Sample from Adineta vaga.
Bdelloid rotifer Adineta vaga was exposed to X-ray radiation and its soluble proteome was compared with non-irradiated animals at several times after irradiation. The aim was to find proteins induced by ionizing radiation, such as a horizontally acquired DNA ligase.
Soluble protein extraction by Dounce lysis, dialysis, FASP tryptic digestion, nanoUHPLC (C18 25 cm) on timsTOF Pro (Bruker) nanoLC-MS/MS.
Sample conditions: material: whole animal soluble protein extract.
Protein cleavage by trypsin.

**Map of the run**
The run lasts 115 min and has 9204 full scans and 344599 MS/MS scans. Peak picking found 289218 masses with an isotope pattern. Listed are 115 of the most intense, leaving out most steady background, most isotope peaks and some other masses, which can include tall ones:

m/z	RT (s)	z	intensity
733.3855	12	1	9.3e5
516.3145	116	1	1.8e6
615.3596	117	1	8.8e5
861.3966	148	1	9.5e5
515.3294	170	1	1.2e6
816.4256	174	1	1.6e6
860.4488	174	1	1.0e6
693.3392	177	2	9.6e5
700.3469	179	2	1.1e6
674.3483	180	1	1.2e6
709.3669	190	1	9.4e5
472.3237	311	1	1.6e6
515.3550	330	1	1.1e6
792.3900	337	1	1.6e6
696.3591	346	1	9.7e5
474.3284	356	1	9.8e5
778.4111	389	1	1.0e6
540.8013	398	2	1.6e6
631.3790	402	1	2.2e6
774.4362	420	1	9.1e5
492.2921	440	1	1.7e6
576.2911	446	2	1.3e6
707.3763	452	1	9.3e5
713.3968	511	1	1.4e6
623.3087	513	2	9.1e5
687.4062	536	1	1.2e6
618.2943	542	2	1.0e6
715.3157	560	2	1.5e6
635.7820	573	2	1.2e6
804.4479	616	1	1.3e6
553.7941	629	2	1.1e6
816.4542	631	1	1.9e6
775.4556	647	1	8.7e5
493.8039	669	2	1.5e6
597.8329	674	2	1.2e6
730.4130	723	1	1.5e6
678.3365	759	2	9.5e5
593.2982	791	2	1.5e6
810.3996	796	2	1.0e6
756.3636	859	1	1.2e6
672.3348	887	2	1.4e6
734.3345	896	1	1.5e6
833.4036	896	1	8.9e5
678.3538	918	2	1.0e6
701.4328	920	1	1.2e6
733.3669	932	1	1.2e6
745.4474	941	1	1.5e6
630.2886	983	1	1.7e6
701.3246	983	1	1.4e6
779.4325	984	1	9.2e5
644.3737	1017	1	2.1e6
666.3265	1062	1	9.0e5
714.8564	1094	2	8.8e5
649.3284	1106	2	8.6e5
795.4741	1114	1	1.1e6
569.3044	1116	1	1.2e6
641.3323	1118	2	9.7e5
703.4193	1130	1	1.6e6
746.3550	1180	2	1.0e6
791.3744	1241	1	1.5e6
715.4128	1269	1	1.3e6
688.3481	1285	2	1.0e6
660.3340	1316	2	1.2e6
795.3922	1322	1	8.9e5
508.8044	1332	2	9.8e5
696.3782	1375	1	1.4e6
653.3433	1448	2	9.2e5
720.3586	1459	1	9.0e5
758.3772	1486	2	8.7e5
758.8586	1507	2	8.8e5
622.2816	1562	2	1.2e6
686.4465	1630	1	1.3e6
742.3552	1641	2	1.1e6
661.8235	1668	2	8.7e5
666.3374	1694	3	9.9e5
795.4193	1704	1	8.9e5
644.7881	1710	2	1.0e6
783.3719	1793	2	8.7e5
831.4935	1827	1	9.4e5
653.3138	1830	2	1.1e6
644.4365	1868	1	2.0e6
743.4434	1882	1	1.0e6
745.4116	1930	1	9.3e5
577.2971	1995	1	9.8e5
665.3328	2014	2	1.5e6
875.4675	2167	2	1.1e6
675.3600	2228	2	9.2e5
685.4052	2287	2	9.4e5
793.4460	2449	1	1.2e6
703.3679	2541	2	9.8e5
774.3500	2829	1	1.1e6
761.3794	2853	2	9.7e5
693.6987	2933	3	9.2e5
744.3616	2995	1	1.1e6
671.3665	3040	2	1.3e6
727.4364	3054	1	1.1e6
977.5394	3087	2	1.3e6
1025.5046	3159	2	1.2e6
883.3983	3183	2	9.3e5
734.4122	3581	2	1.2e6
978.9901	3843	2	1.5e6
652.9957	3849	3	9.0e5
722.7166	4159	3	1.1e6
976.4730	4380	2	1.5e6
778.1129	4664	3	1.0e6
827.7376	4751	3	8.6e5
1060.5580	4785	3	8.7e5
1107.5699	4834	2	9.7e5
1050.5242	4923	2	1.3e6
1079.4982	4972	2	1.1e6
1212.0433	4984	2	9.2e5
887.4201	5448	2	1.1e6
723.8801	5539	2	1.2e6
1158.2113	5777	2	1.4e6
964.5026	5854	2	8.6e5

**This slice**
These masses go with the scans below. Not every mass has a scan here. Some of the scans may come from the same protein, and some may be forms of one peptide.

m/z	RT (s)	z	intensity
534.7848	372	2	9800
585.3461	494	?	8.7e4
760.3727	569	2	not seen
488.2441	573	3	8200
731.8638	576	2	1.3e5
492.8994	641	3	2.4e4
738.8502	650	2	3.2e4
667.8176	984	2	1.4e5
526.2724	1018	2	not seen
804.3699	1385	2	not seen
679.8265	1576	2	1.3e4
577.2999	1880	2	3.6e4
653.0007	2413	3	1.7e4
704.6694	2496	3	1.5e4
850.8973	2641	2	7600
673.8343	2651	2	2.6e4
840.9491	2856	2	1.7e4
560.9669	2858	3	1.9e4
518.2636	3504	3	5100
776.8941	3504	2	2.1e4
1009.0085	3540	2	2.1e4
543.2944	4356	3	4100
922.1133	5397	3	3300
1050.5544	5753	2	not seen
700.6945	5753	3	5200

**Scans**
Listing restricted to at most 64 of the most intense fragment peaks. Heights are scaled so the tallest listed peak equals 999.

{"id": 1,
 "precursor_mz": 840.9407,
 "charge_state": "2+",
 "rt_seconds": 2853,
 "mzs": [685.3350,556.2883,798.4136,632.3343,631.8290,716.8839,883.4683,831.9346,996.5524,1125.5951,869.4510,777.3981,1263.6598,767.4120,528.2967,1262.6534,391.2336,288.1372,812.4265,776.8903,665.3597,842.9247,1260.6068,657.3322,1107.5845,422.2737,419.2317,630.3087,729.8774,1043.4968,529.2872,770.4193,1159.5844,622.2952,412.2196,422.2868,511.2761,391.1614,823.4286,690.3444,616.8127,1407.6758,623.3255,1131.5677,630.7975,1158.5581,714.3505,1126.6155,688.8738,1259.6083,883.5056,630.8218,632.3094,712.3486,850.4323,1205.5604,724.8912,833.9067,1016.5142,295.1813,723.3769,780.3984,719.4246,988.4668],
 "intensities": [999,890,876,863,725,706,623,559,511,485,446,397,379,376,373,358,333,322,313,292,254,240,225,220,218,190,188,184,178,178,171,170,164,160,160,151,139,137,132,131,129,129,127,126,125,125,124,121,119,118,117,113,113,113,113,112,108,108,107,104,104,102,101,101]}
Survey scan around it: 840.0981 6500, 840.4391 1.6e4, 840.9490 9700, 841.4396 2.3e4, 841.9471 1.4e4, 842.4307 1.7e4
Assignments: y3 = 422.2737, y5 = 665.3597, y6 = 812.4265, y7 = 883.4683, y8 = 996.5524, y9 = 1125.5951, y10 = 1262.6534, y10++ = 631.8290, y12++ = 716.8839, y13++ = 767.4120, b4 = 419.2317, b5 = 556.2883, b6 = 685.3350, b7 = 798.4136, b8 = 869.4510, b9 = 1016.5142, b11 = 1259.6083, b11++ = 630.3087, y9-H2O = 1107.5845, y10-NH3++ = 623.3255, b3-H2O = 288.1372, b7-H2O = 780.3984, a4 = 391.2336, a5 = 528.2967, a6 = 657.3322, a7 = 770.4193, parent-H2O++ = 831.9346, internal FNE = 391.1614, y10++ 13C = 632.3343, y10 13C = 1263.6598
Sequence: FTGIHEIAFNEFKK (almost certain)

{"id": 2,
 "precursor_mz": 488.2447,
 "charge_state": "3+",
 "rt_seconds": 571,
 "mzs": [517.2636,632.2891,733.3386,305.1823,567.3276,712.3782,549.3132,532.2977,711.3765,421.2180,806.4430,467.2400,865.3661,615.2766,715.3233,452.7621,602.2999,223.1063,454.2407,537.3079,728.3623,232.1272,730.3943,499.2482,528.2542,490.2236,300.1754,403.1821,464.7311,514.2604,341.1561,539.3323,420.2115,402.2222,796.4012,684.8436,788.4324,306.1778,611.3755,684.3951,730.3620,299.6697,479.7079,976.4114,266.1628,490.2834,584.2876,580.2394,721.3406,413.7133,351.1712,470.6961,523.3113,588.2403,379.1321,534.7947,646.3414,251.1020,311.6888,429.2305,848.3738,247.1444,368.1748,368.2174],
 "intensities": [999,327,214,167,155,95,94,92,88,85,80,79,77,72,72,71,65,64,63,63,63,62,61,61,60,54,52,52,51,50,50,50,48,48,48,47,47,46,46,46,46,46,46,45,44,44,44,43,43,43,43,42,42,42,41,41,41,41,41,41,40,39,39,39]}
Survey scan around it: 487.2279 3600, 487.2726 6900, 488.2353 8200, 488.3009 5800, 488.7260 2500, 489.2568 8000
Assignments: y3 = 305.1823, y4 = 420.2115, y5 = 517.2636, y6 = 632.2891, y7 = 733.3386, b2 = 266.1628, b5 = 567.3276, b6 = 730.3943, y4-NH3 = 403.1821, y5-H2O = 499.2482, y7-H2O = 715.3233, b5-H2O = 549.3132, b6-H2O = 712.3782, b8-H2O++ = 464.7311, a5 = 539.3323, internal SY = 251.1020
Sequence: KHTLSYTDPDTGK (almost certain)

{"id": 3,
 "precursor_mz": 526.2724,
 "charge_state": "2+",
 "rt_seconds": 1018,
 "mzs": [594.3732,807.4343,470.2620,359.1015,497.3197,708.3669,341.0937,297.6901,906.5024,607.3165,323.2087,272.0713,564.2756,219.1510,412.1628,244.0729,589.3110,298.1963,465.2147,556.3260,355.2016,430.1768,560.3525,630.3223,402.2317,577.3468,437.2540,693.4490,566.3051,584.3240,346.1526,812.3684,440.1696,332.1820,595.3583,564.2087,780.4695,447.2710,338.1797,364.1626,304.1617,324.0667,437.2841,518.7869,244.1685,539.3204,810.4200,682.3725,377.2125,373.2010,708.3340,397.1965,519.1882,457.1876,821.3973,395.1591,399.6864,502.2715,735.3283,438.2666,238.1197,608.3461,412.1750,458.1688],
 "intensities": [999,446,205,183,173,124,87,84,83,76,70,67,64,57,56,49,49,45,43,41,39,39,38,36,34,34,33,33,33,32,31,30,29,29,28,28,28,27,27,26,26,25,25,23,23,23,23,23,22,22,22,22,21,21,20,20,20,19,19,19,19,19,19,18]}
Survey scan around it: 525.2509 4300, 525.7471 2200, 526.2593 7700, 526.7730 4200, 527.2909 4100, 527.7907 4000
Assignments: y4 = 497.3197, y5 = 594.3732, y5++ = 297.6901, y6 = 693.4490, y7 = 780.4695, b2 = 272.0713, b3 = 359.1015, b4 = 458.1688, y5-NH3 = 577.3468, y8-H2O++ = 437.2540, b3-H2O = 341.0937, a2 = 244.0729, a4 = 430.1768, internal PPK = 323.2087
Sequence: C[+57.0215]Q[-17.0265]SVPPKPR (highly likely)

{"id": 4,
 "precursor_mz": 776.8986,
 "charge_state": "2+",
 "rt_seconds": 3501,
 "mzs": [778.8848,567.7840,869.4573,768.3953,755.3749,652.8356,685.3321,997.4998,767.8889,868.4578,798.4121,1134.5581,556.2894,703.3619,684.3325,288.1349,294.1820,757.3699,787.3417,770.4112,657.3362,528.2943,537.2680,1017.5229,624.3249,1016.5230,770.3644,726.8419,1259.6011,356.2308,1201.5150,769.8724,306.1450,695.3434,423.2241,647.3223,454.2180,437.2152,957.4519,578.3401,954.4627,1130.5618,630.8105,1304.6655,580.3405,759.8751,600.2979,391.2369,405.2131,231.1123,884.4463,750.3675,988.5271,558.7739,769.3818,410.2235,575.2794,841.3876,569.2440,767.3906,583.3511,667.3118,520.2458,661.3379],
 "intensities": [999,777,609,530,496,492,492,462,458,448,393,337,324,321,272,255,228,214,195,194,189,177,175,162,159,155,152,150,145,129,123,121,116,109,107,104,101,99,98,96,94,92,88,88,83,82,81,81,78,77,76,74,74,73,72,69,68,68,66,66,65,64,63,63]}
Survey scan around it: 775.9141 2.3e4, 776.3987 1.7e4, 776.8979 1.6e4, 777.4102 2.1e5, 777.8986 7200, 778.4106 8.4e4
Compared with scan 1, this peptide measures about 128.08 Da lighter. Recurring here: scan 1's b5, b6, b7, b8, b9 and b11. Shifted by that mass: that scan's y3 to 294.1820 (y2 here), y5 to 537.2680 (y4 here), y6 to 684.3325 (y5 here), y7 to 755.3749 (y6 here), y8 to 868.4578 (y7 here).
Assignments: y2 = 294.1820, y3 = 423.2241, y4 = 537.2680, y5 = 684.3325, y6 = 755.3749, y7 = 868.4578, y8 = 997.4998, y9 = 1134.5581, y9++ = 567.7840, y10++ = 624.3249, y11 = 1304.6655, y11++ = 652.8356, y12++ = 703.3619, b3 = 306.1450, b5 = 556.2894, b6 = 685.3321, b7 = 798.4121, b8 = 869.4573, b9 = 1016.5230, b10 = 1130.5618, b11 = 1259.6011, y3-H2O = 405.2131, y4-NH3 = 520.2458, y9-H2O++ = 558.7739, b2-H2O = 231.1123, b3-H2O = 288.1349, a5 = 528.2943, a6 = 657.3362, a9 = 988.5271, parent-H2O++ = 767.8889, internal GIHE = 437.2152, parent-H2O++ 13C = 768.3953, b9 13C = 1017.5229
Sequence: FTGIHEIAFNEFK (almost certain)

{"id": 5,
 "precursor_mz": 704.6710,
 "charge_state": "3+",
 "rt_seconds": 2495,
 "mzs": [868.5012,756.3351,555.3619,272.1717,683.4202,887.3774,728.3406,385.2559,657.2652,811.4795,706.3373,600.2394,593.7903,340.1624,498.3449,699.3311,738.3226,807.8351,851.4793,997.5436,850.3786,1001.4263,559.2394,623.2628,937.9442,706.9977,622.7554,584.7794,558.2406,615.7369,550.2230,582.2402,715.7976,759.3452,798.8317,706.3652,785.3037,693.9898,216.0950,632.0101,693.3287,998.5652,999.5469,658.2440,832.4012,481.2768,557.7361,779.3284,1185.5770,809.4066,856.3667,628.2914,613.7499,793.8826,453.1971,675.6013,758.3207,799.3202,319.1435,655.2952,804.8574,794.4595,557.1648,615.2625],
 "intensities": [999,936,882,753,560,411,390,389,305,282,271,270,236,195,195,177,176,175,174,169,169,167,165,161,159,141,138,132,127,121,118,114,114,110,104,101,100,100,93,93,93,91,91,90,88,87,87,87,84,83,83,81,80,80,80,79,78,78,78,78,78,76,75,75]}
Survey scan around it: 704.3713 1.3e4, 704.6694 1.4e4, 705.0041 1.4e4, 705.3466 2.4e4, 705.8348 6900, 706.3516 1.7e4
Assignments: y2 = 272.1717, y3 = 385.2559, y4 = 498.3449, y5 = 555.3619, y6 = 683.4202, y7 = 811.4795, b7 = 856.3667, b9++ = 550.2230, b13++ = 779.3284, b14++ = 807.8351, y7-NH3 = 794.4595, b14-H2O++ = 798.8317, b14-NH3++ = 799.3202
Sequence: SFTM[+15.9949]MGK[+57.0215]NESDQQGIIPR (less likely); alternatively [+57.0215]-SFTMM[+15.9949]GKNESDQQGIIPR (less likely)
The site of the modification is ambiguous.

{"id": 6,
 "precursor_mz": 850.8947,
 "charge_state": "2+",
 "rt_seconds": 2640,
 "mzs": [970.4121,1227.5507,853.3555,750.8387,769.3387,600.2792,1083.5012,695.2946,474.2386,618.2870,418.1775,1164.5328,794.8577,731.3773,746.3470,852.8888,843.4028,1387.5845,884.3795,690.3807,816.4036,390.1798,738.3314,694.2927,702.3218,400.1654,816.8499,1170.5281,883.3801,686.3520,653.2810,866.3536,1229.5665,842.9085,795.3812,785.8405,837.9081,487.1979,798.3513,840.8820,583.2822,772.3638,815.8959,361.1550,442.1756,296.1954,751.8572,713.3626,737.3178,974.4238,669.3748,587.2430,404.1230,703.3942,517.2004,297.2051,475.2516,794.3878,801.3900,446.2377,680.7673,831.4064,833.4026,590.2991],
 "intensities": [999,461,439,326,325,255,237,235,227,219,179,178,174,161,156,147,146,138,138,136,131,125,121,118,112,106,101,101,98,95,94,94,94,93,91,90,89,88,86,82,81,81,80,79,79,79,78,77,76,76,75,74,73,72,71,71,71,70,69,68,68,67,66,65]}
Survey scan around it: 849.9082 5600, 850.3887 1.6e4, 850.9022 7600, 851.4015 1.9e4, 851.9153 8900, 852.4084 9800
Assignments: y6 = 769.3387, y7 = 883.3801, y8 = 970.4121, y9 = 1083.5012, y10 = 1170.5281, y11 = 1227.5507, y12 = 1387.5845, y12++ = 694.2927, y13++ = 750.8387, b4 = 474.2386, b6 = 618.2870, b7 = 731.3773, y7-NH3 = 866.3536, y14-NH3++ = 785.8405, b3-H2O = 296.1954, b6-H2O = 600.2792, b7-H2O = 713.3626, a6 = 590.2991, internal SIC[+57.0215] = 361.1550, internal SIC[+57.0215]G = 418.1775
Sequence: ISIC[+57.0215]GSISNYNDTEK (almost certain)

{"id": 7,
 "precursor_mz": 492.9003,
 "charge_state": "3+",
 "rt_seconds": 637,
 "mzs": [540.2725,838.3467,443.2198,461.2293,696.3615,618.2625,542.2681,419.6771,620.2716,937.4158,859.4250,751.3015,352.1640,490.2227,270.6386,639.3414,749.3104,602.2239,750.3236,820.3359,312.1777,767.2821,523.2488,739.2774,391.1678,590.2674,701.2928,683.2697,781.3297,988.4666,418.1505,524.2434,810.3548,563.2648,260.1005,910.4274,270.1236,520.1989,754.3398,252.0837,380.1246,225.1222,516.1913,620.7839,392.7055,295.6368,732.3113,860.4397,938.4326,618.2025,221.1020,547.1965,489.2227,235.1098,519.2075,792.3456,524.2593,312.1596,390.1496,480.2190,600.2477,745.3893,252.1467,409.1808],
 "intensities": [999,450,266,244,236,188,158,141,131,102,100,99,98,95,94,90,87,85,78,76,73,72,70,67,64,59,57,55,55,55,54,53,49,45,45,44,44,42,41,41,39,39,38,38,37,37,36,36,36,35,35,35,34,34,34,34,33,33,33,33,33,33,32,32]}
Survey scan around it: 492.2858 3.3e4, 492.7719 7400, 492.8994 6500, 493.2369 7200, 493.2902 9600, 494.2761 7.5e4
Assignments: y2 = 312.1777, y3 = 443.2198, y4 = 540.2725, y4++ = 270.6386, y5 = 639.3414, y6 = 696.3615, y7 = 859.4250, y8 = 988.4666, y9++ = 563.2648, y10++ = 620.7839, b3 = 352.1640, b4 = 489.2227, b5 = 618.2625, b6 = 781.3297, b6++ = 391.1678, b7 = 838.3467, b7++ = 419.6771, b8 = 937.4158, y4-NH3 = 523.2488, b5-H2O = 600.2477, b7-H2O = 820.3359, a4 = 461.2293, a5 = 590.2674, a7 = 810.3548, internal HDH = 390.1496
Sequence: VHDHEYGVPMHR (almost certain)

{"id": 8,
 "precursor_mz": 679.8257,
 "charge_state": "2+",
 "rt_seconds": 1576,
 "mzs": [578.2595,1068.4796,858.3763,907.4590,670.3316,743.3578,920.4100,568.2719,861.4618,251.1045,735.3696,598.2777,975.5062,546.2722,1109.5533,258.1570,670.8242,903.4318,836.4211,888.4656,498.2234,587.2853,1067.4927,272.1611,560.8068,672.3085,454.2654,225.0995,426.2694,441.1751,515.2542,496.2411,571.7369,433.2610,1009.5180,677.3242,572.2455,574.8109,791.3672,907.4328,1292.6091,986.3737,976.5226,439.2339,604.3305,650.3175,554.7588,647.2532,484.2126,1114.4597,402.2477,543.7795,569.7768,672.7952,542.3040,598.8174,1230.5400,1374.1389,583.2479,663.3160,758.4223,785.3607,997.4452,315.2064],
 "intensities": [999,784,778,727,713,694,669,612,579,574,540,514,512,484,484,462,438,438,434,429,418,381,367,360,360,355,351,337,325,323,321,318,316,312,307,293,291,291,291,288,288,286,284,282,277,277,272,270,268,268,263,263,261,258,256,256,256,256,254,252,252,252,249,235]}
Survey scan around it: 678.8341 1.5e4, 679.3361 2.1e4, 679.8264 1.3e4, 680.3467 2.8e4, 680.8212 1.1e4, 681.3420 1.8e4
Assignments: no ion series assigned
Sequence: unidentified

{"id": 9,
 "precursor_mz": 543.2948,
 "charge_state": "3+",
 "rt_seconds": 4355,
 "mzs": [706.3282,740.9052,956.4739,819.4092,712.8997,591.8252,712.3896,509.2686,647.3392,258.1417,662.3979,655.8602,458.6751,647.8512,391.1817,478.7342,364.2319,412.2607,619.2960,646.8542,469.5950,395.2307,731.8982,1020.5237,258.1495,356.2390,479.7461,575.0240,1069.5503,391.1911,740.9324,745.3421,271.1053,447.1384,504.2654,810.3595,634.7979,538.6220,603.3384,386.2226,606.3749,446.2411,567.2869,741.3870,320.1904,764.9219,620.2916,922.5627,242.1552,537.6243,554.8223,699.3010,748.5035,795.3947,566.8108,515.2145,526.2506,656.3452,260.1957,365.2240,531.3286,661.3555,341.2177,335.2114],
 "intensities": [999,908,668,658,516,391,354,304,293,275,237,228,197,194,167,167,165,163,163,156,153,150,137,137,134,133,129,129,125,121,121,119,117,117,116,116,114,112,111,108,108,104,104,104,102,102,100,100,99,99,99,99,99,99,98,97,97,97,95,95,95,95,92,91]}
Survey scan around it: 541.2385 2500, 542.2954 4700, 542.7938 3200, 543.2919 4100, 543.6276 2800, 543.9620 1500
Assignments: y3 = 391.1817, y4 = 504.2654, y5 = 619.2960, y6 = 706.3282, y7 = 819.4092, y8 = 956.4739, y8++ = 478.7342, y9 = 1069.5503, y10++ = 591.8252, y11++ = 655.8602, y12++ = 712.3896, y13++ = 740.9052, b4 = 446.2411, b8 = 922.5627, b13++ = 741.3870, y2-H2O = 258.1417, y11-H2O++ = 646.8542, y11-NH3++ = 647.3392, y13-H2O++ = 731.8982, parent-NH3+++ = 537.6243
Sequence: FGLQLIHISDLDEK (almost certain)

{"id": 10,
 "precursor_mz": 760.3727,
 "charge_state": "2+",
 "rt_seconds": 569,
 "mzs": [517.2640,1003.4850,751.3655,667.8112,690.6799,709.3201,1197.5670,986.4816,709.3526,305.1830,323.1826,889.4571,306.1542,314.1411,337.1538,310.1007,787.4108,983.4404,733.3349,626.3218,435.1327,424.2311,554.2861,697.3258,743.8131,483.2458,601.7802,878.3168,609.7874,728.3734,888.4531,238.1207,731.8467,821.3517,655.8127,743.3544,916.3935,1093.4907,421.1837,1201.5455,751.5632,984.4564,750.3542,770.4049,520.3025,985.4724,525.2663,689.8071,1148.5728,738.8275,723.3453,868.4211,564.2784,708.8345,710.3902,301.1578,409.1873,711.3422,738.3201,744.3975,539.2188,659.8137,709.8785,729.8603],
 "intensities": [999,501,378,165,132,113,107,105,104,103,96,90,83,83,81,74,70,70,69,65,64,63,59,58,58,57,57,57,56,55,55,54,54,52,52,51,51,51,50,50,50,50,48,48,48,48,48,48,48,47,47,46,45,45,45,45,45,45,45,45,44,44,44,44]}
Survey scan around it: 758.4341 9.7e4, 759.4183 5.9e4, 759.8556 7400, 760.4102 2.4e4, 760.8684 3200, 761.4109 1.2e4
Relative to scan 2, this peptide measures about 57.02 Da heavier. The peaks in common include that scan's y3, y5 and y7. Moved by the same mass: scan 2's b2 to 323.1826, b6 to 787.4108.
Assignments: y3 = 305.1830, y5 = 517.2640, y7 = 733.3349, y9 = 983.4404, y11 = 1197.5670, y12++ = 667.8112, b2 = 323.1826, b3 = 424.2311, b6 = 787.4108, b7 = 888.4531, b8 = 1003.4850, b2-NH3 = 306.1542, b8-H2O = 985.4724, parent-H2O++ = 751.3655
Sequence: K[+57.0215]HTLSYTDPDTGK (highly likely)

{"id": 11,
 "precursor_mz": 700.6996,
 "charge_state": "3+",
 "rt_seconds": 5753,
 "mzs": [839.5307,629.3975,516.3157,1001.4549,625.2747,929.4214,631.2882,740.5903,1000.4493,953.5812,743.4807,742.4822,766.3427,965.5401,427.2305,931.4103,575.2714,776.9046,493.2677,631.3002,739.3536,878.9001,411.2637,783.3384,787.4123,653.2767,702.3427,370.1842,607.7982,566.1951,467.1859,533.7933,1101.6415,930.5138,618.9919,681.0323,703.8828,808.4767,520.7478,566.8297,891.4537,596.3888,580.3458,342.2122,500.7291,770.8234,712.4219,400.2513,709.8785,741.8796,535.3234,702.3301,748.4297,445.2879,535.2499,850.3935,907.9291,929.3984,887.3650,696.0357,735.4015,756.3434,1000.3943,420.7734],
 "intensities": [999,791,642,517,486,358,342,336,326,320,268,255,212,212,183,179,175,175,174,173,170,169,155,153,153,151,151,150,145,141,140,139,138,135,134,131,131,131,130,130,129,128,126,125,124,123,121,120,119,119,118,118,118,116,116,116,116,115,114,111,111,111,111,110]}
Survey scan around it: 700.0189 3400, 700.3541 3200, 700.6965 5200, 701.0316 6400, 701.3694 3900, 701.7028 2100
Assignments: y5 = 516.3157, y6 = 629.3975, y7 = 742.4822, y8 = 839.5307, y9 = 953.5812, b4 = 467.1859, b5 = 653.2767, b6 = 766.3427, b7 = 929.4214, b8 = 1000.4493, b8++ = 500.7291, b10++ = 631.2882, a5 = 625.2747, internal PLLAGQ = 580.3458
Sequence: DVHDWLYAFNPLLAGQIK (almost certain)

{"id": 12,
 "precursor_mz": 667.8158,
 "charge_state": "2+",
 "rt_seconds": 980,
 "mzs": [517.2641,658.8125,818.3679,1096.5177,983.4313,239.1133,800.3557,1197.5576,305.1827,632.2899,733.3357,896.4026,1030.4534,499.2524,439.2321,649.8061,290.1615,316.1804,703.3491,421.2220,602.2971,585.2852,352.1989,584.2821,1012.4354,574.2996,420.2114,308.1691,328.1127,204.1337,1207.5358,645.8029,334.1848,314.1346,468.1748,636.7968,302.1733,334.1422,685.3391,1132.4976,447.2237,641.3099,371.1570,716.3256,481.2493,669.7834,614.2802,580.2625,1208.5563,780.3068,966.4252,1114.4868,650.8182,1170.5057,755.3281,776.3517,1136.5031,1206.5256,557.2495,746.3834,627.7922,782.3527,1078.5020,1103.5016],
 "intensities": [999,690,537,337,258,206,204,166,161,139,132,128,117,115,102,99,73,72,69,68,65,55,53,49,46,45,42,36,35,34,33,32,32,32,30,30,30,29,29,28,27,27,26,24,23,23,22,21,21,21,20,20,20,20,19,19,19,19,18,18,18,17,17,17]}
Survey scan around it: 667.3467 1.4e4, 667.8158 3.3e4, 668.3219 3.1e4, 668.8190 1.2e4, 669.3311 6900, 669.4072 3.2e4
Against scan 2, the neutral mass is about 128.10 Da lighter. Recurring here: that scan's y3, y4, y5, y6 and y7. Moved by the same mass: that scan's b5 to 439.2321 (b4 here), b6 to 602.2971 (b5 here).
Assignments: y2 = 204.1337, y3 = 305.1827, y4 = 420.2114, y5 = 517.2641, y6 = 632.2899, y7 = 733.3357, y8 = 896.4026, y9 = 983.4313, y10 = 1096.5177, y11 = 1197.5576, b2 = 239.1133, b3 = 352.1989, b4 = 439.2321, b5 = 602.2971, b6 = 703.3491, b7 = 818.3679, b9 = 1030.4534, y5-H2O = 499.2524, y6-H2O = 614.2802, y10-H2O = 1078.5020, b3-H2O = 334.1848, b4-H2O = 421.2220, b5-H2O = 584.2821, b6-H2O = 685.3391, b7-H2O = 800.3557, b9-H2O = 1012.4354, b10-H2O++ = 557.2495, b11-H2O = 1170.5057, a5 = 574.2996, parent-H2O++ = 658.8125, internal TLS = 302.1733, internal TDP = 314.1346, internal DPD = 328.1127, internal PDTG = 371.1570
Sequence: HTLSYTDPDTGK (almost certain)

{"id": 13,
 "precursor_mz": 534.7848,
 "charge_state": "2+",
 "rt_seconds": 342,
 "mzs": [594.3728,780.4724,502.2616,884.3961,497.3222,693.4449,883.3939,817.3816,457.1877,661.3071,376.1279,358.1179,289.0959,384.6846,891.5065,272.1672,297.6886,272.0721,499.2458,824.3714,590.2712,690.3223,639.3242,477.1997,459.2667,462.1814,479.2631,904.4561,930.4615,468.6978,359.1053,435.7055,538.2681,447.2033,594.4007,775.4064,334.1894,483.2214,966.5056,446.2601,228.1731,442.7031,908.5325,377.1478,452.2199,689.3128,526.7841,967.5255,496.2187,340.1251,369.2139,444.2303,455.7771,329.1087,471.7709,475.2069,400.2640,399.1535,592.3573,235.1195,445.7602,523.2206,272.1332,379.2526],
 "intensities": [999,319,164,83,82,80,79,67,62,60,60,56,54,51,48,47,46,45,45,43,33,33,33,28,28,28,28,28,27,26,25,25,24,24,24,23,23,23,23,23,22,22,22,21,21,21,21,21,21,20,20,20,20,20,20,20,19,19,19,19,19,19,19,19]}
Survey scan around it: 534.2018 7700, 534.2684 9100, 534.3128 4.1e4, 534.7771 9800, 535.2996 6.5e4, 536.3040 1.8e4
Relative to scan 3, this peptide measures about 17.02 Da heavier. Recurring here: that scan's y4, y5, y5++, y6 and y7. Shifted by that mass: that scan's b2 to 289.0959, b3 to 376.1279.
Assignments: y2 = 272.1672, y3 = 400.2640, y4 = 497.3222, y5 = 594.3728, y5++ = 297.6886, y6 = 693.4449, y7 = 780.4724, y8 = 908.5325, b2 = 289.0959, b3 = 376.1279, y8-NH3 = 891.5065, y8-H2O++ = 445.7602, y8-NH3++ = 446.2601, b2-NH3 = 272.0721, b3-H2O = 358.1179, b3-NH3 = 359.1053, b4-H2O = 457.1877
Sequence: C[+57.0215]QSVPPKPR (almost certain)

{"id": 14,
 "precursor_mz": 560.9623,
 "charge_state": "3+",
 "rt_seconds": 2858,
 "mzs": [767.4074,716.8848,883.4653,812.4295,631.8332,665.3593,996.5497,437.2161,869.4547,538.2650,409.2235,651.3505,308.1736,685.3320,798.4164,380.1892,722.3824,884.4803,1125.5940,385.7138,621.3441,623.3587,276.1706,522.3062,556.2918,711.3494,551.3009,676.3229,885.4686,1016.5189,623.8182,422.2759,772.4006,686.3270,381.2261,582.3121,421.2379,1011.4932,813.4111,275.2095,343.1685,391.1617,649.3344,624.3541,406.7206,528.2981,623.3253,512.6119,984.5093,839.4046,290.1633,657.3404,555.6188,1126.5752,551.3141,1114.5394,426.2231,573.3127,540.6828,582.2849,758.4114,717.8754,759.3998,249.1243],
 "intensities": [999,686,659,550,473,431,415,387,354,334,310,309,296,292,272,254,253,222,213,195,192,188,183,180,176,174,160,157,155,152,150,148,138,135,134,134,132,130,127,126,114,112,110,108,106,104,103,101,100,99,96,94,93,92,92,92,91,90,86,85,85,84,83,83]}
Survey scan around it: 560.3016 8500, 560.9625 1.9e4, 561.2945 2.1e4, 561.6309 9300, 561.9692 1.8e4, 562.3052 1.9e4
The same neutral mass as scan 1, at another charge and at about the same time. Shared peaks include scan 1's y5, y6, y7, y8, y9, y10++, y12++ and y13++.
Assignments: y2 = 275.2095, y3 = 422.2759, y4 = 551.3141, y5 = 665.3593, y6 = 812.4295, y6++ = 406.7206, y7 = 883.4653, y8 = 996.5497, y9 = 1125.5940, y10++ = 631.8332, y12++ = 716.8848, y13++ = 767.4074, b2 = 249.1243, b5 = 556.2918, b6 = 685.3320, b6++ = 343.1685, b7 = 798.4164, b8 = 869.4547, b9 = 1016.5189, y10-NH3++ = 623.3253, y13-H2O++ = 758.4114, b8-H2O++ = 426.2231, a6 = 657.3404, internal FK = 276.1706, internal GIH = 308.1736, internal FNE = 391.1617, internal GIHE = 437.2161
Sequence: FTGIHEIAFNEFKK (almost certain)

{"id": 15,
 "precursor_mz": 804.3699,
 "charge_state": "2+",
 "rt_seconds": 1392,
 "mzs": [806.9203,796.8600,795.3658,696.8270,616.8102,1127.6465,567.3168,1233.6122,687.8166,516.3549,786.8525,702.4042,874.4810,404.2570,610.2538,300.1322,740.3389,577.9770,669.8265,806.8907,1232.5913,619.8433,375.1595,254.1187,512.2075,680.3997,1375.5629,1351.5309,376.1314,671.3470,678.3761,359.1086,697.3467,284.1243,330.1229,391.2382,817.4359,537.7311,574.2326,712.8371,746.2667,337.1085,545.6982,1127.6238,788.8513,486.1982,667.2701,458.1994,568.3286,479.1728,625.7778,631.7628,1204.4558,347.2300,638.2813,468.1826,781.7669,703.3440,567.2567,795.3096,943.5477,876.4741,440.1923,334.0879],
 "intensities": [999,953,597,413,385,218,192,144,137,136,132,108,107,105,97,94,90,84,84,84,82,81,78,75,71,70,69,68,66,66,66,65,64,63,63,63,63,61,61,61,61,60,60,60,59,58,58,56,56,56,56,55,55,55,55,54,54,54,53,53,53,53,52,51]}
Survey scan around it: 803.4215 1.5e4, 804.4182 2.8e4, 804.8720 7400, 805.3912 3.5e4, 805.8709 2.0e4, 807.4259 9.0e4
Assignments: y3 = 347.2300, y4 = 404.2570, y5 = 567.3168, y6 = 680.3997, y8 = 874.4810, y11++ = 616.8102, y12++ = 696.8270, y13++ = 740.3389, b3 = 376.1314, b5 = 574.2326, y12-H2O++ = 687.8166, b3-NH3 = 359.1086, b9-H2O++ = 512.2075, parent-H2O++ = 795.3658
Sequence: QSC[+57.0215]PTC[+57.0215]GHLYGISK (almost certain)

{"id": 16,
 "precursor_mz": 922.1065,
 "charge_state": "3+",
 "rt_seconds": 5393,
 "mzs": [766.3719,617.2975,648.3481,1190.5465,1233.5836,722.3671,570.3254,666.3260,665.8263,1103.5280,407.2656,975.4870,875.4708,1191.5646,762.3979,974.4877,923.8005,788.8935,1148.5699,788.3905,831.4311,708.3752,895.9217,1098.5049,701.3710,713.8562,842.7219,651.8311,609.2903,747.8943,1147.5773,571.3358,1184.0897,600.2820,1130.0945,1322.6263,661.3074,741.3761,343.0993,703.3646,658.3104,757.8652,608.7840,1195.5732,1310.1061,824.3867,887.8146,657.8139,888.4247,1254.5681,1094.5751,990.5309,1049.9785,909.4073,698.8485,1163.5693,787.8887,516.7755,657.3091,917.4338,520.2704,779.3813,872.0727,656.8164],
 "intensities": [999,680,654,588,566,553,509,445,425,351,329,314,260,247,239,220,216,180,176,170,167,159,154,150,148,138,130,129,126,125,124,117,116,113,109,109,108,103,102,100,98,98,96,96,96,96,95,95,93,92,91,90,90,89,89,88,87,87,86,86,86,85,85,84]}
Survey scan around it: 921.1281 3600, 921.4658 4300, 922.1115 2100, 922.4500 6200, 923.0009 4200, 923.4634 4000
Assignments: y3 = 407.2656, y4 = 570.3254, y5 = 701.3710, y7 = 974.4877, y8 = 1103.5280, y9 = 1190.5465, y10++ = 661.3074, y12++ = 766.3719, b6 = 648.3481, b7 = 762.3979, b8 = 875.4708, b11 = 1233.5836, b11++ = 617.2975, b12++ = 665.8263, b13++ = 722.3671, b14++ = 787.8887, b16++ = 895.9217, y12-NH3++ = 757.8652, y17-H2O++ = 1049.9785, b11-NH3++ = 608.7840, b12-H2O++ = 656.8164, b12-NH3++ = 657.3091, b13-NH3++ = 713.8562, b14-NH3++ = 779.3813, b11-NH3++ 13C = 609.2903, b12-NH3++ 13C = 657.8139, b12-NH3++ 13C2 = 658.3104, b12++ 13C = 666.3260
Sequence: NSPHLVNLNEDPLMSEC[+57.0215]LMYFIK (almost certain)

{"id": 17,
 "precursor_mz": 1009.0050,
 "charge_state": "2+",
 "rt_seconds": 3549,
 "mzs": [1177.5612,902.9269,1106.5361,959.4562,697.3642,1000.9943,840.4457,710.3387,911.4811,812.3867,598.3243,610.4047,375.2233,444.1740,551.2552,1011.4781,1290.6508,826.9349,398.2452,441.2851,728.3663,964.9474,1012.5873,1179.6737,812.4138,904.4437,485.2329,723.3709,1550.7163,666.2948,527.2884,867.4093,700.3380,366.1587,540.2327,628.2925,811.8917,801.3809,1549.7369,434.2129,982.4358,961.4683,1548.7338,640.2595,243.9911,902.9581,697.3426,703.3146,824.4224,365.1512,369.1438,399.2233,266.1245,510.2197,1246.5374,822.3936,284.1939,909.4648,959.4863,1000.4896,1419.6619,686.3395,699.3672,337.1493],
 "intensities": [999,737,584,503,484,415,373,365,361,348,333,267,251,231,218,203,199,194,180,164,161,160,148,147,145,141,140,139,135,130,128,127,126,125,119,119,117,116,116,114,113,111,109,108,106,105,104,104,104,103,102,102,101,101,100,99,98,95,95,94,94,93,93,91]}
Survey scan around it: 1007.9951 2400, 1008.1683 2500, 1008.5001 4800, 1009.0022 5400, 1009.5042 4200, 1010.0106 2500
Assignments: y3 = 375.2233, y6 = 697.3642, y7 = 812.3867, y8 = 959.4562, y9 = 1106.5361, y10 = 1177.5612, y11 = 1290.6508, y12++ = 710.3387, y13 = 1548.7338, y15++ = 867.4093, y16++ = 902.9269, b3 = 284.1939, b4 = 398.2452, b6 = 598.3243, b8 = 840.4457, b9 = 911.4811, y14-H2O++ = 801.3809, parent-NH3++ = 1000.4896, internal HQ = 266.1245, internal NAEE = 444.1740, y13 13C = 1549.7369
Sequence: VIANAEEIAFFDGHQVEK (almost certain)

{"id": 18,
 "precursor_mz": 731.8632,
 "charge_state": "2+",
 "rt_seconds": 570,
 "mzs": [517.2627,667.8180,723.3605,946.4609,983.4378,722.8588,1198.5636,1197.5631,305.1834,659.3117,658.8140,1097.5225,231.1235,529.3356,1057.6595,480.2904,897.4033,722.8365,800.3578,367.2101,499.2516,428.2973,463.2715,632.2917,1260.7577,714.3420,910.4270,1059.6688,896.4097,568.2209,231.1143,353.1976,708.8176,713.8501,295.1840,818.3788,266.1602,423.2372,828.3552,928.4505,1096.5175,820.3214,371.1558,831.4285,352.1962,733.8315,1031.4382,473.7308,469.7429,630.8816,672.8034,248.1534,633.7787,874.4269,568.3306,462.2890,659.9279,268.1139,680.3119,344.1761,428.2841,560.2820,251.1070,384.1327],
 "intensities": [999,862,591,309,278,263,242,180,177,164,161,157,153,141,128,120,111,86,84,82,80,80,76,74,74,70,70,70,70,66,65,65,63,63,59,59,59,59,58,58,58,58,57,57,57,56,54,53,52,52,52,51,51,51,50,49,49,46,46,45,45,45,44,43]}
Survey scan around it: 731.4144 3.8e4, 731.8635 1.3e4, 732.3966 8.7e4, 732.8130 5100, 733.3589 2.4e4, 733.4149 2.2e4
The same neutral mass as scan 2, in a different charge state and at about the same time. Shared peaks include that scan's b2, y3, y5 and y6.
Assignments: y3 = 305.1834, y5 = 517.2627, y6 = 632.2917, y8 = 896.4097, y9 = 983.4378, y10 = 1096.5175, y11 = 1197.5631, y12++ = 667.8180, b2 = 266.1602, b3 = 367.2101, b4 = 480.2904, b7 = 831.4285, b8 = 946.4609, b8++ = 473.7308, b12++ = 658.8140, y5-H2O = 499.2516, y12-NH3++ = 659.3117, b2-H2O = 248.1534, b4-H2O = 462.2890, b4-NH3 = 463.2715, b8-H2O = 928.4505, parent-H2O++ = 722.8588, parent-NH3++ = 723.3605, internal HTL = 352.1962, internal PDTG = 371.1558, y11 13C = 1198.5636
Sequence: KHTLSYTDPDTGK (almost certain)

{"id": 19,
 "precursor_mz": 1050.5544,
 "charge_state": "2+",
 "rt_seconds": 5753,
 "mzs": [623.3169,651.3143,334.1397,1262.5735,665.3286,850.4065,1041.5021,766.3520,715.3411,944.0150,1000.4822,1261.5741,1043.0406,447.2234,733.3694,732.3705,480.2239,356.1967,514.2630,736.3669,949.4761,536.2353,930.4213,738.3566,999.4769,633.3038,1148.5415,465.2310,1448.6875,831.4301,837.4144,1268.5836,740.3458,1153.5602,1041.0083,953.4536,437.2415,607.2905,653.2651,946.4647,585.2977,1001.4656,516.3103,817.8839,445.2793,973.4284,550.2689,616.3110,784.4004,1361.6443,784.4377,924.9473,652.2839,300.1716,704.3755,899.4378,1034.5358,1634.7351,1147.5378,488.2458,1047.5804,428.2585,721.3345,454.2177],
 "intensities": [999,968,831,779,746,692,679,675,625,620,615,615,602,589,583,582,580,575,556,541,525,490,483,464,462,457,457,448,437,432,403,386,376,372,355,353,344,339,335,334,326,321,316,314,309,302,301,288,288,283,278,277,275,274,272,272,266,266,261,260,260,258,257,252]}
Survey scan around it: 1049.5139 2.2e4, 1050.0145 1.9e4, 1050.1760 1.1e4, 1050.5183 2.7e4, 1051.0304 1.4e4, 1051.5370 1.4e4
Same neutral mass as scan 11, in a different charge state and at about the same time. Recurring here: that scan's b5, b6 and y5.
Assignments: y4 = 445.2793, y5 = 516.3103, b5 = 653.2651, b6 = 766.3520, b9 = 1147.5378, b10 = 1261.5741, b12++ = 736.3669, y4-NH3 = 428.2585, b13-NH3++ = 784.4004, a6 = 738.3566, b10 13C = 1262.5735
Sequence: DVHDWLYAFNPLLAGQIK (highly likely)

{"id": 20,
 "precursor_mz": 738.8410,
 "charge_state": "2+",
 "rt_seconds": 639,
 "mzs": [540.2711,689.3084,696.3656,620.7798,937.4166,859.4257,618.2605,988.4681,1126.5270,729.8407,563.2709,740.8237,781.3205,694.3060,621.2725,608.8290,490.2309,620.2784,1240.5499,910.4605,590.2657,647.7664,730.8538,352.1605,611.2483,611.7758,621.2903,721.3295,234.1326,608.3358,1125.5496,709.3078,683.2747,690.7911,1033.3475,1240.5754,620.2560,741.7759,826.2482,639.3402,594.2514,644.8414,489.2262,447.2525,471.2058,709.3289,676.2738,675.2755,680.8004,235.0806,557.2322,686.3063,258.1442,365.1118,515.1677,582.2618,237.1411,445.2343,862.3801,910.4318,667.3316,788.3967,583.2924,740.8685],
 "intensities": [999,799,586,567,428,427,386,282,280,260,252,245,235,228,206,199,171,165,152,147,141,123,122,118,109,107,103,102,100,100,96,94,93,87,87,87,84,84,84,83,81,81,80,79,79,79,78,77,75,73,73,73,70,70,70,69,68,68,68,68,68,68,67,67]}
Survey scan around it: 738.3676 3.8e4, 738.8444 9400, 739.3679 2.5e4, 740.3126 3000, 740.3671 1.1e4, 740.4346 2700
The same neutral mass as scan 7, in a different charge state and at about the same time. The peaks in common include scan 7's b8, y4, y5, y6, y7, y8, y9++ and y10++.
Assignments: y4 = 540.2711, y5 = 639.3402, y6 = 696.3656, y7 = 859.4257, y8 = 988.4681, y9++ = 563.2709, y10 = 1240.5499, y10++ = 620.7798, y11++ = 689.3084, b3 = 352.1605, b4 = 489.2262, b5 = 618.2605, b6 = 781.3205, b8 = 937.4166, y10-H2O++ = 611.7758, y11-NH3++ = 680.8004, b4-H2O = 471.2058, a5 = 590.2657, parent-H2O++ = 729.8407
Sequence: VHDHEYGVPMHR (almost certain)

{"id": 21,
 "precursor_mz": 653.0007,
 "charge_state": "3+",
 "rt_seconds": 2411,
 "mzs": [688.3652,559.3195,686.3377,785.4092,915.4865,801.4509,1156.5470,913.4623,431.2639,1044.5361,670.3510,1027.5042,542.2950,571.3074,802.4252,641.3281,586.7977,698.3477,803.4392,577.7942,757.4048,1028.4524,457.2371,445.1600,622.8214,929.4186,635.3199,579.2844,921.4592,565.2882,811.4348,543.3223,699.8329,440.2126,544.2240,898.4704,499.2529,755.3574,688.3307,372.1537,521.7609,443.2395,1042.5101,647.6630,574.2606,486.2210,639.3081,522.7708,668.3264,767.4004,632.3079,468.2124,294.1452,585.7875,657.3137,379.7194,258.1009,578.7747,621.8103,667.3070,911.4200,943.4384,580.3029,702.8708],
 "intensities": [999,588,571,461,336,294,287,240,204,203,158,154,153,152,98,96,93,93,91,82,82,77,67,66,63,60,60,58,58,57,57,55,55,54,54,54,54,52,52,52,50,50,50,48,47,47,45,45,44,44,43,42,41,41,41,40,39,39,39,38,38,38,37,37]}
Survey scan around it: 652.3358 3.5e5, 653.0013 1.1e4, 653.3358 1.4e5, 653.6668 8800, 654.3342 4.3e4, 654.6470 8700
Assignments: y7 = 688.3652, y8 = 801.4509, y9 = 915.4865, y10 = 1044.5361, y10++ = 522.7708, b8 = 913.4623, b8++ = 457.2371, b9 = 1042.5101, b9++ = 521.7609, b10 = 1156.5470, b10++ = 578.7747, b11++ = 635.3199, y7-H2O = 670.3510, y9-NH3 = 898.4704, y10-NH3 = 1027.5042, internal QNE = 372.1537
Sequence: LNGERTQNENIADNAGLK (about even)

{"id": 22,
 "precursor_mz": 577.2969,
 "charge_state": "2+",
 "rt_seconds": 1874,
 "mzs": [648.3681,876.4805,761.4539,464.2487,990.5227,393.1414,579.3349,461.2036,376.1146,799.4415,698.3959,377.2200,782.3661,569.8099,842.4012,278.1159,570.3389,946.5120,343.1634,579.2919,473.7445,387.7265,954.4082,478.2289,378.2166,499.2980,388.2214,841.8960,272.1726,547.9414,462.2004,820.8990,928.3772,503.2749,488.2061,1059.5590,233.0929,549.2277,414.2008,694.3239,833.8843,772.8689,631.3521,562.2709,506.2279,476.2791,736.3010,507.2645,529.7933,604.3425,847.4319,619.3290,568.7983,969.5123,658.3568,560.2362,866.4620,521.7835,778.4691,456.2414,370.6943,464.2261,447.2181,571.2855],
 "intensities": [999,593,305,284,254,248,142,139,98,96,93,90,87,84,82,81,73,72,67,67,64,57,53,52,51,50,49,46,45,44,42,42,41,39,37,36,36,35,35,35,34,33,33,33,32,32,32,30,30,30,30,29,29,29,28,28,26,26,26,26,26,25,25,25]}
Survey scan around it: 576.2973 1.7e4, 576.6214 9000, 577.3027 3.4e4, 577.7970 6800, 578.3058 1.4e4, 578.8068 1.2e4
Assignments: y3 = 377.2200, y4 = 464.2487, y6 = 648.3681, y7 = 761.4539, y8 = 876.4805, y9 = 990.5227, b2 = 278.1159, b3 = 393.1414, b4 = 506.2279, y4-NH3 = 447.2181, b3-NH3 = 376.1146, b5-NH3 = 560.2362, a4 = 478.2289, internal NDL = 343.1634, internal NDLA = 414.2008
Sequence: YNDLALSTTR (almost certain)

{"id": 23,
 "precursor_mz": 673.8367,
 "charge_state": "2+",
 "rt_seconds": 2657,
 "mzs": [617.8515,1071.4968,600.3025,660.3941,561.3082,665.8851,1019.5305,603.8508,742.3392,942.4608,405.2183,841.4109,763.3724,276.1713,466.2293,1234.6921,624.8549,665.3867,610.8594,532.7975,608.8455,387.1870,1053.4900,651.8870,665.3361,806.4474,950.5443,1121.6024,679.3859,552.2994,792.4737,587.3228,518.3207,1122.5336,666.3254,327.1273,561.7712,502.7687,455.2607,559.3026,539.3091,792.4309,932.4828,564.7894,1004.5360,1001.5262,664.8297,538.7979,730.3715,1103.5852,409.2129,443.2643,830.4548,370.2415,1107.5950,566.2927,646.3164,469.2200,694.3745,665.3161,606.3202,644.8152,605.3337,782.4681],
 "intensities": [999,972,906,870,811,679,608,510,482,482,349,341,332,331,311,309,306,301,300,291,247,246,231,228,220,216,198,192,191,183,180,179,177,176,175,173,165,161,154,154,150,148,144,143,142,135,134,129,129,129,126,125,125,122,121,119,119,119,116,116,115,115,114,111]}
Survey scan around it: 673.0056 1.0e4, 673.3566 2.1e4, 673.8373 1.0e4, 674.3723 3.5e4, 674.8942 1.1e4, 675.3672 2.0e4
Assignments: y3 = 409.2129, y4 = 466.2293, y6 = 742.3392, y7 = 841.4109, y8 = 942.4608, y9 = 1071.4968, y10++ = 600.3025, b2 = 276.1713, b3 = 405.2183, b5 = 605.3337, y9-H2O = 1053.4900, b5-H2O = 587.3228, parent-H2O++ = 664.8297, parent-NH3++ = 665.3161
Sequence: FKETVFEGFDK (almost certain)

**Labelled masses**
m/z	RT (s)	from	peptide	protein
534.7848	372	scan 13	C[+57.0215]QSVPPKPR	Succinate dehydrogenase [ubiquinone] flavoprotein subunit, mitochondrial (A0A814DMV3)
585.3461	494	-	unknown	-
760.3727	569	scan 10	K[+57.0215]HTLSYTDPDTGK	Succinate dehydrogenase [ubiquinone] flavoprotein subunit, mitochondrial (A0A814DMV3)
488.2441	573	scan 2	KHTLSYTDPDTGK	Succinate dehydrogenase [ubiquinone] flavoprotein subunit, mitochondrial (A0A814DMV3)
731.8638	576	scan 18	KHTLSYTDPDTGK	Succinate dehydrogenase [ubiquinone] flavoprotein subunit, mitochondrial (A0A814DMV3)
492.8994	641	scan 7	VHDHEYGVPMHR	polynucleotide adenylyltransferase (A0A815AU33)
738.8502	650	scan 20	VHDHEYGVPMHR	polynucleotide adenylyltransferase (A0A815AU33)
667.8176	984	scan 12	HTLSYTDPDTGK	Succinate dehydrogenase [ubiquinone] flavoprotein subunit, mitochondrial (A0A814DMV3)
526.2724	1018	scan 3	C[+57.0215]Q[-17.0265]SVPPKPR	Succinate dehydrogenase [ubiquinone] flavoprotein subunit, mitochondrial (A0A814DMV3)
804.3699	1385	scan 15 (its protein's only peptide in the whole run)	QSC[+57.0215]PTC[+57.0215]GHLYGISK	E3 ubiquitin-protein ligase (A0A815F408) (rests on one peptide)
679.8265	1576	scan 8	unknown	-
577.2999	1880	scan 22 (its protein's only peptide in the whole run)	YNDLALSTTR	hypoxanthine phosphoribosyltransferase (A0A814IRF7) (rests on one peptide)
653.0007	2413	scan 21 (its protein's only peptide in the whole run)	LNGERTQNENIADNAGLK (uncertain)	Uncharacterized protein (A0A813ZL13), if the peptide is right (rests on one peptide)
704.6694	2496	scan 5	SFTM[+15.9949]MGK[+57.0215]NESDQQGIIPR (only a guess)	Kinesin-like protein unc-104 (A0A818MKC1), if the peptide is right
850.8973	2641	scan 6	ISIC[+57.0215]GSISNYNDTEK	15-oxoprostaglandin 13-reductase (A0A819YAC3)
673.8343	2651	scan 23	FKETVFEGFDK	15-oxoprostaglandin 13-reductase (A0A819YAC3)
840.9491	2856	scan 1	FTGIHEIAFNEFKK	polynucleotide adenylyltransferase (A0A815AU33)
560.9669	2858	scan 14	FTGIHEIAFNEFKK	polynucleotide adenylyltransferase (A0A815AU33)
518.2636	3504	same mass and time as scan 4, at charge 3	FTGIHEIAFNEFK	polynucleotide adenylyltransferase (A0A815AU33)
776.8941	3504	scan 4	FTGIHEIAFNEFK	polynucleotide adenylyltransferase (A0A815AU33)
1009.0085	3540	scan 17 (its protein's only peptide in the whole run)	VIANAEEIAFFDGHQVEK	ATP-binding cassette sub-family D member 2 (A0A814EEW4) (rests on one peptide)
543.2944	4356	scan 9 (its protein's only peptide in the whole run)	FGLQLIHISDLDEK	Uncharacterized protein (A0A813YQQ9) (rests on one peptide)
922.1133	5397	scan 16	NSPHLVNLNEDPLMSEC[+57.0215]LMYFIK	Kinesin-like protein unc-104 (A0A818MKC1)
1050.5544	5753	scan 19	DVHDWLYAFNPLLAGQIK	Kinesin-like protein unc-104 (A0A818MKC1)
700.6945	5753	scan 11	DVHDWLYAFNPLLAGQIK	Kinesin-like protein unc-104 (A0A818MKC1)

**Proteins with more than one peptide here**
- Scans 1, 4, 7, 14 and 20: 3 peptides of polynucleotide adenylyltransferase (IZO911_LOCUS31936, A0A815AU33, Adineta steineri). These scans cover residues 184-209 of its 1323 residues.
- Scans 2, 3, 10, 12, 13 and 18: 3 peptides of Succinate dehydrogenase [ubiquinone] flavoprotein subunit, mitochondrial (EDS130_LOCUS12588, A0A814DMV3, Adineta ricciae). These scans cover residues 627-639 and 657-665 of its 667 residues.
- Scans 6 and 23: 2 peptides of 15-oxoprostaglandin 13-reductase (IZO911_LOCUS32265, A0A819YAC3, Adineta steineri). These scans cover residues 237-251 and 298-308 of its 333 residues.
- Scans 11, 16 and 19: 2 peptides of Kinesin-like protein unc-104 (JYZ213_LOCUS15407, A0A818MKC1, Adineta steineri). These scans cover residues 495-517 and 1780-1797 of its 1809 residues. Scan 5 may belong here too.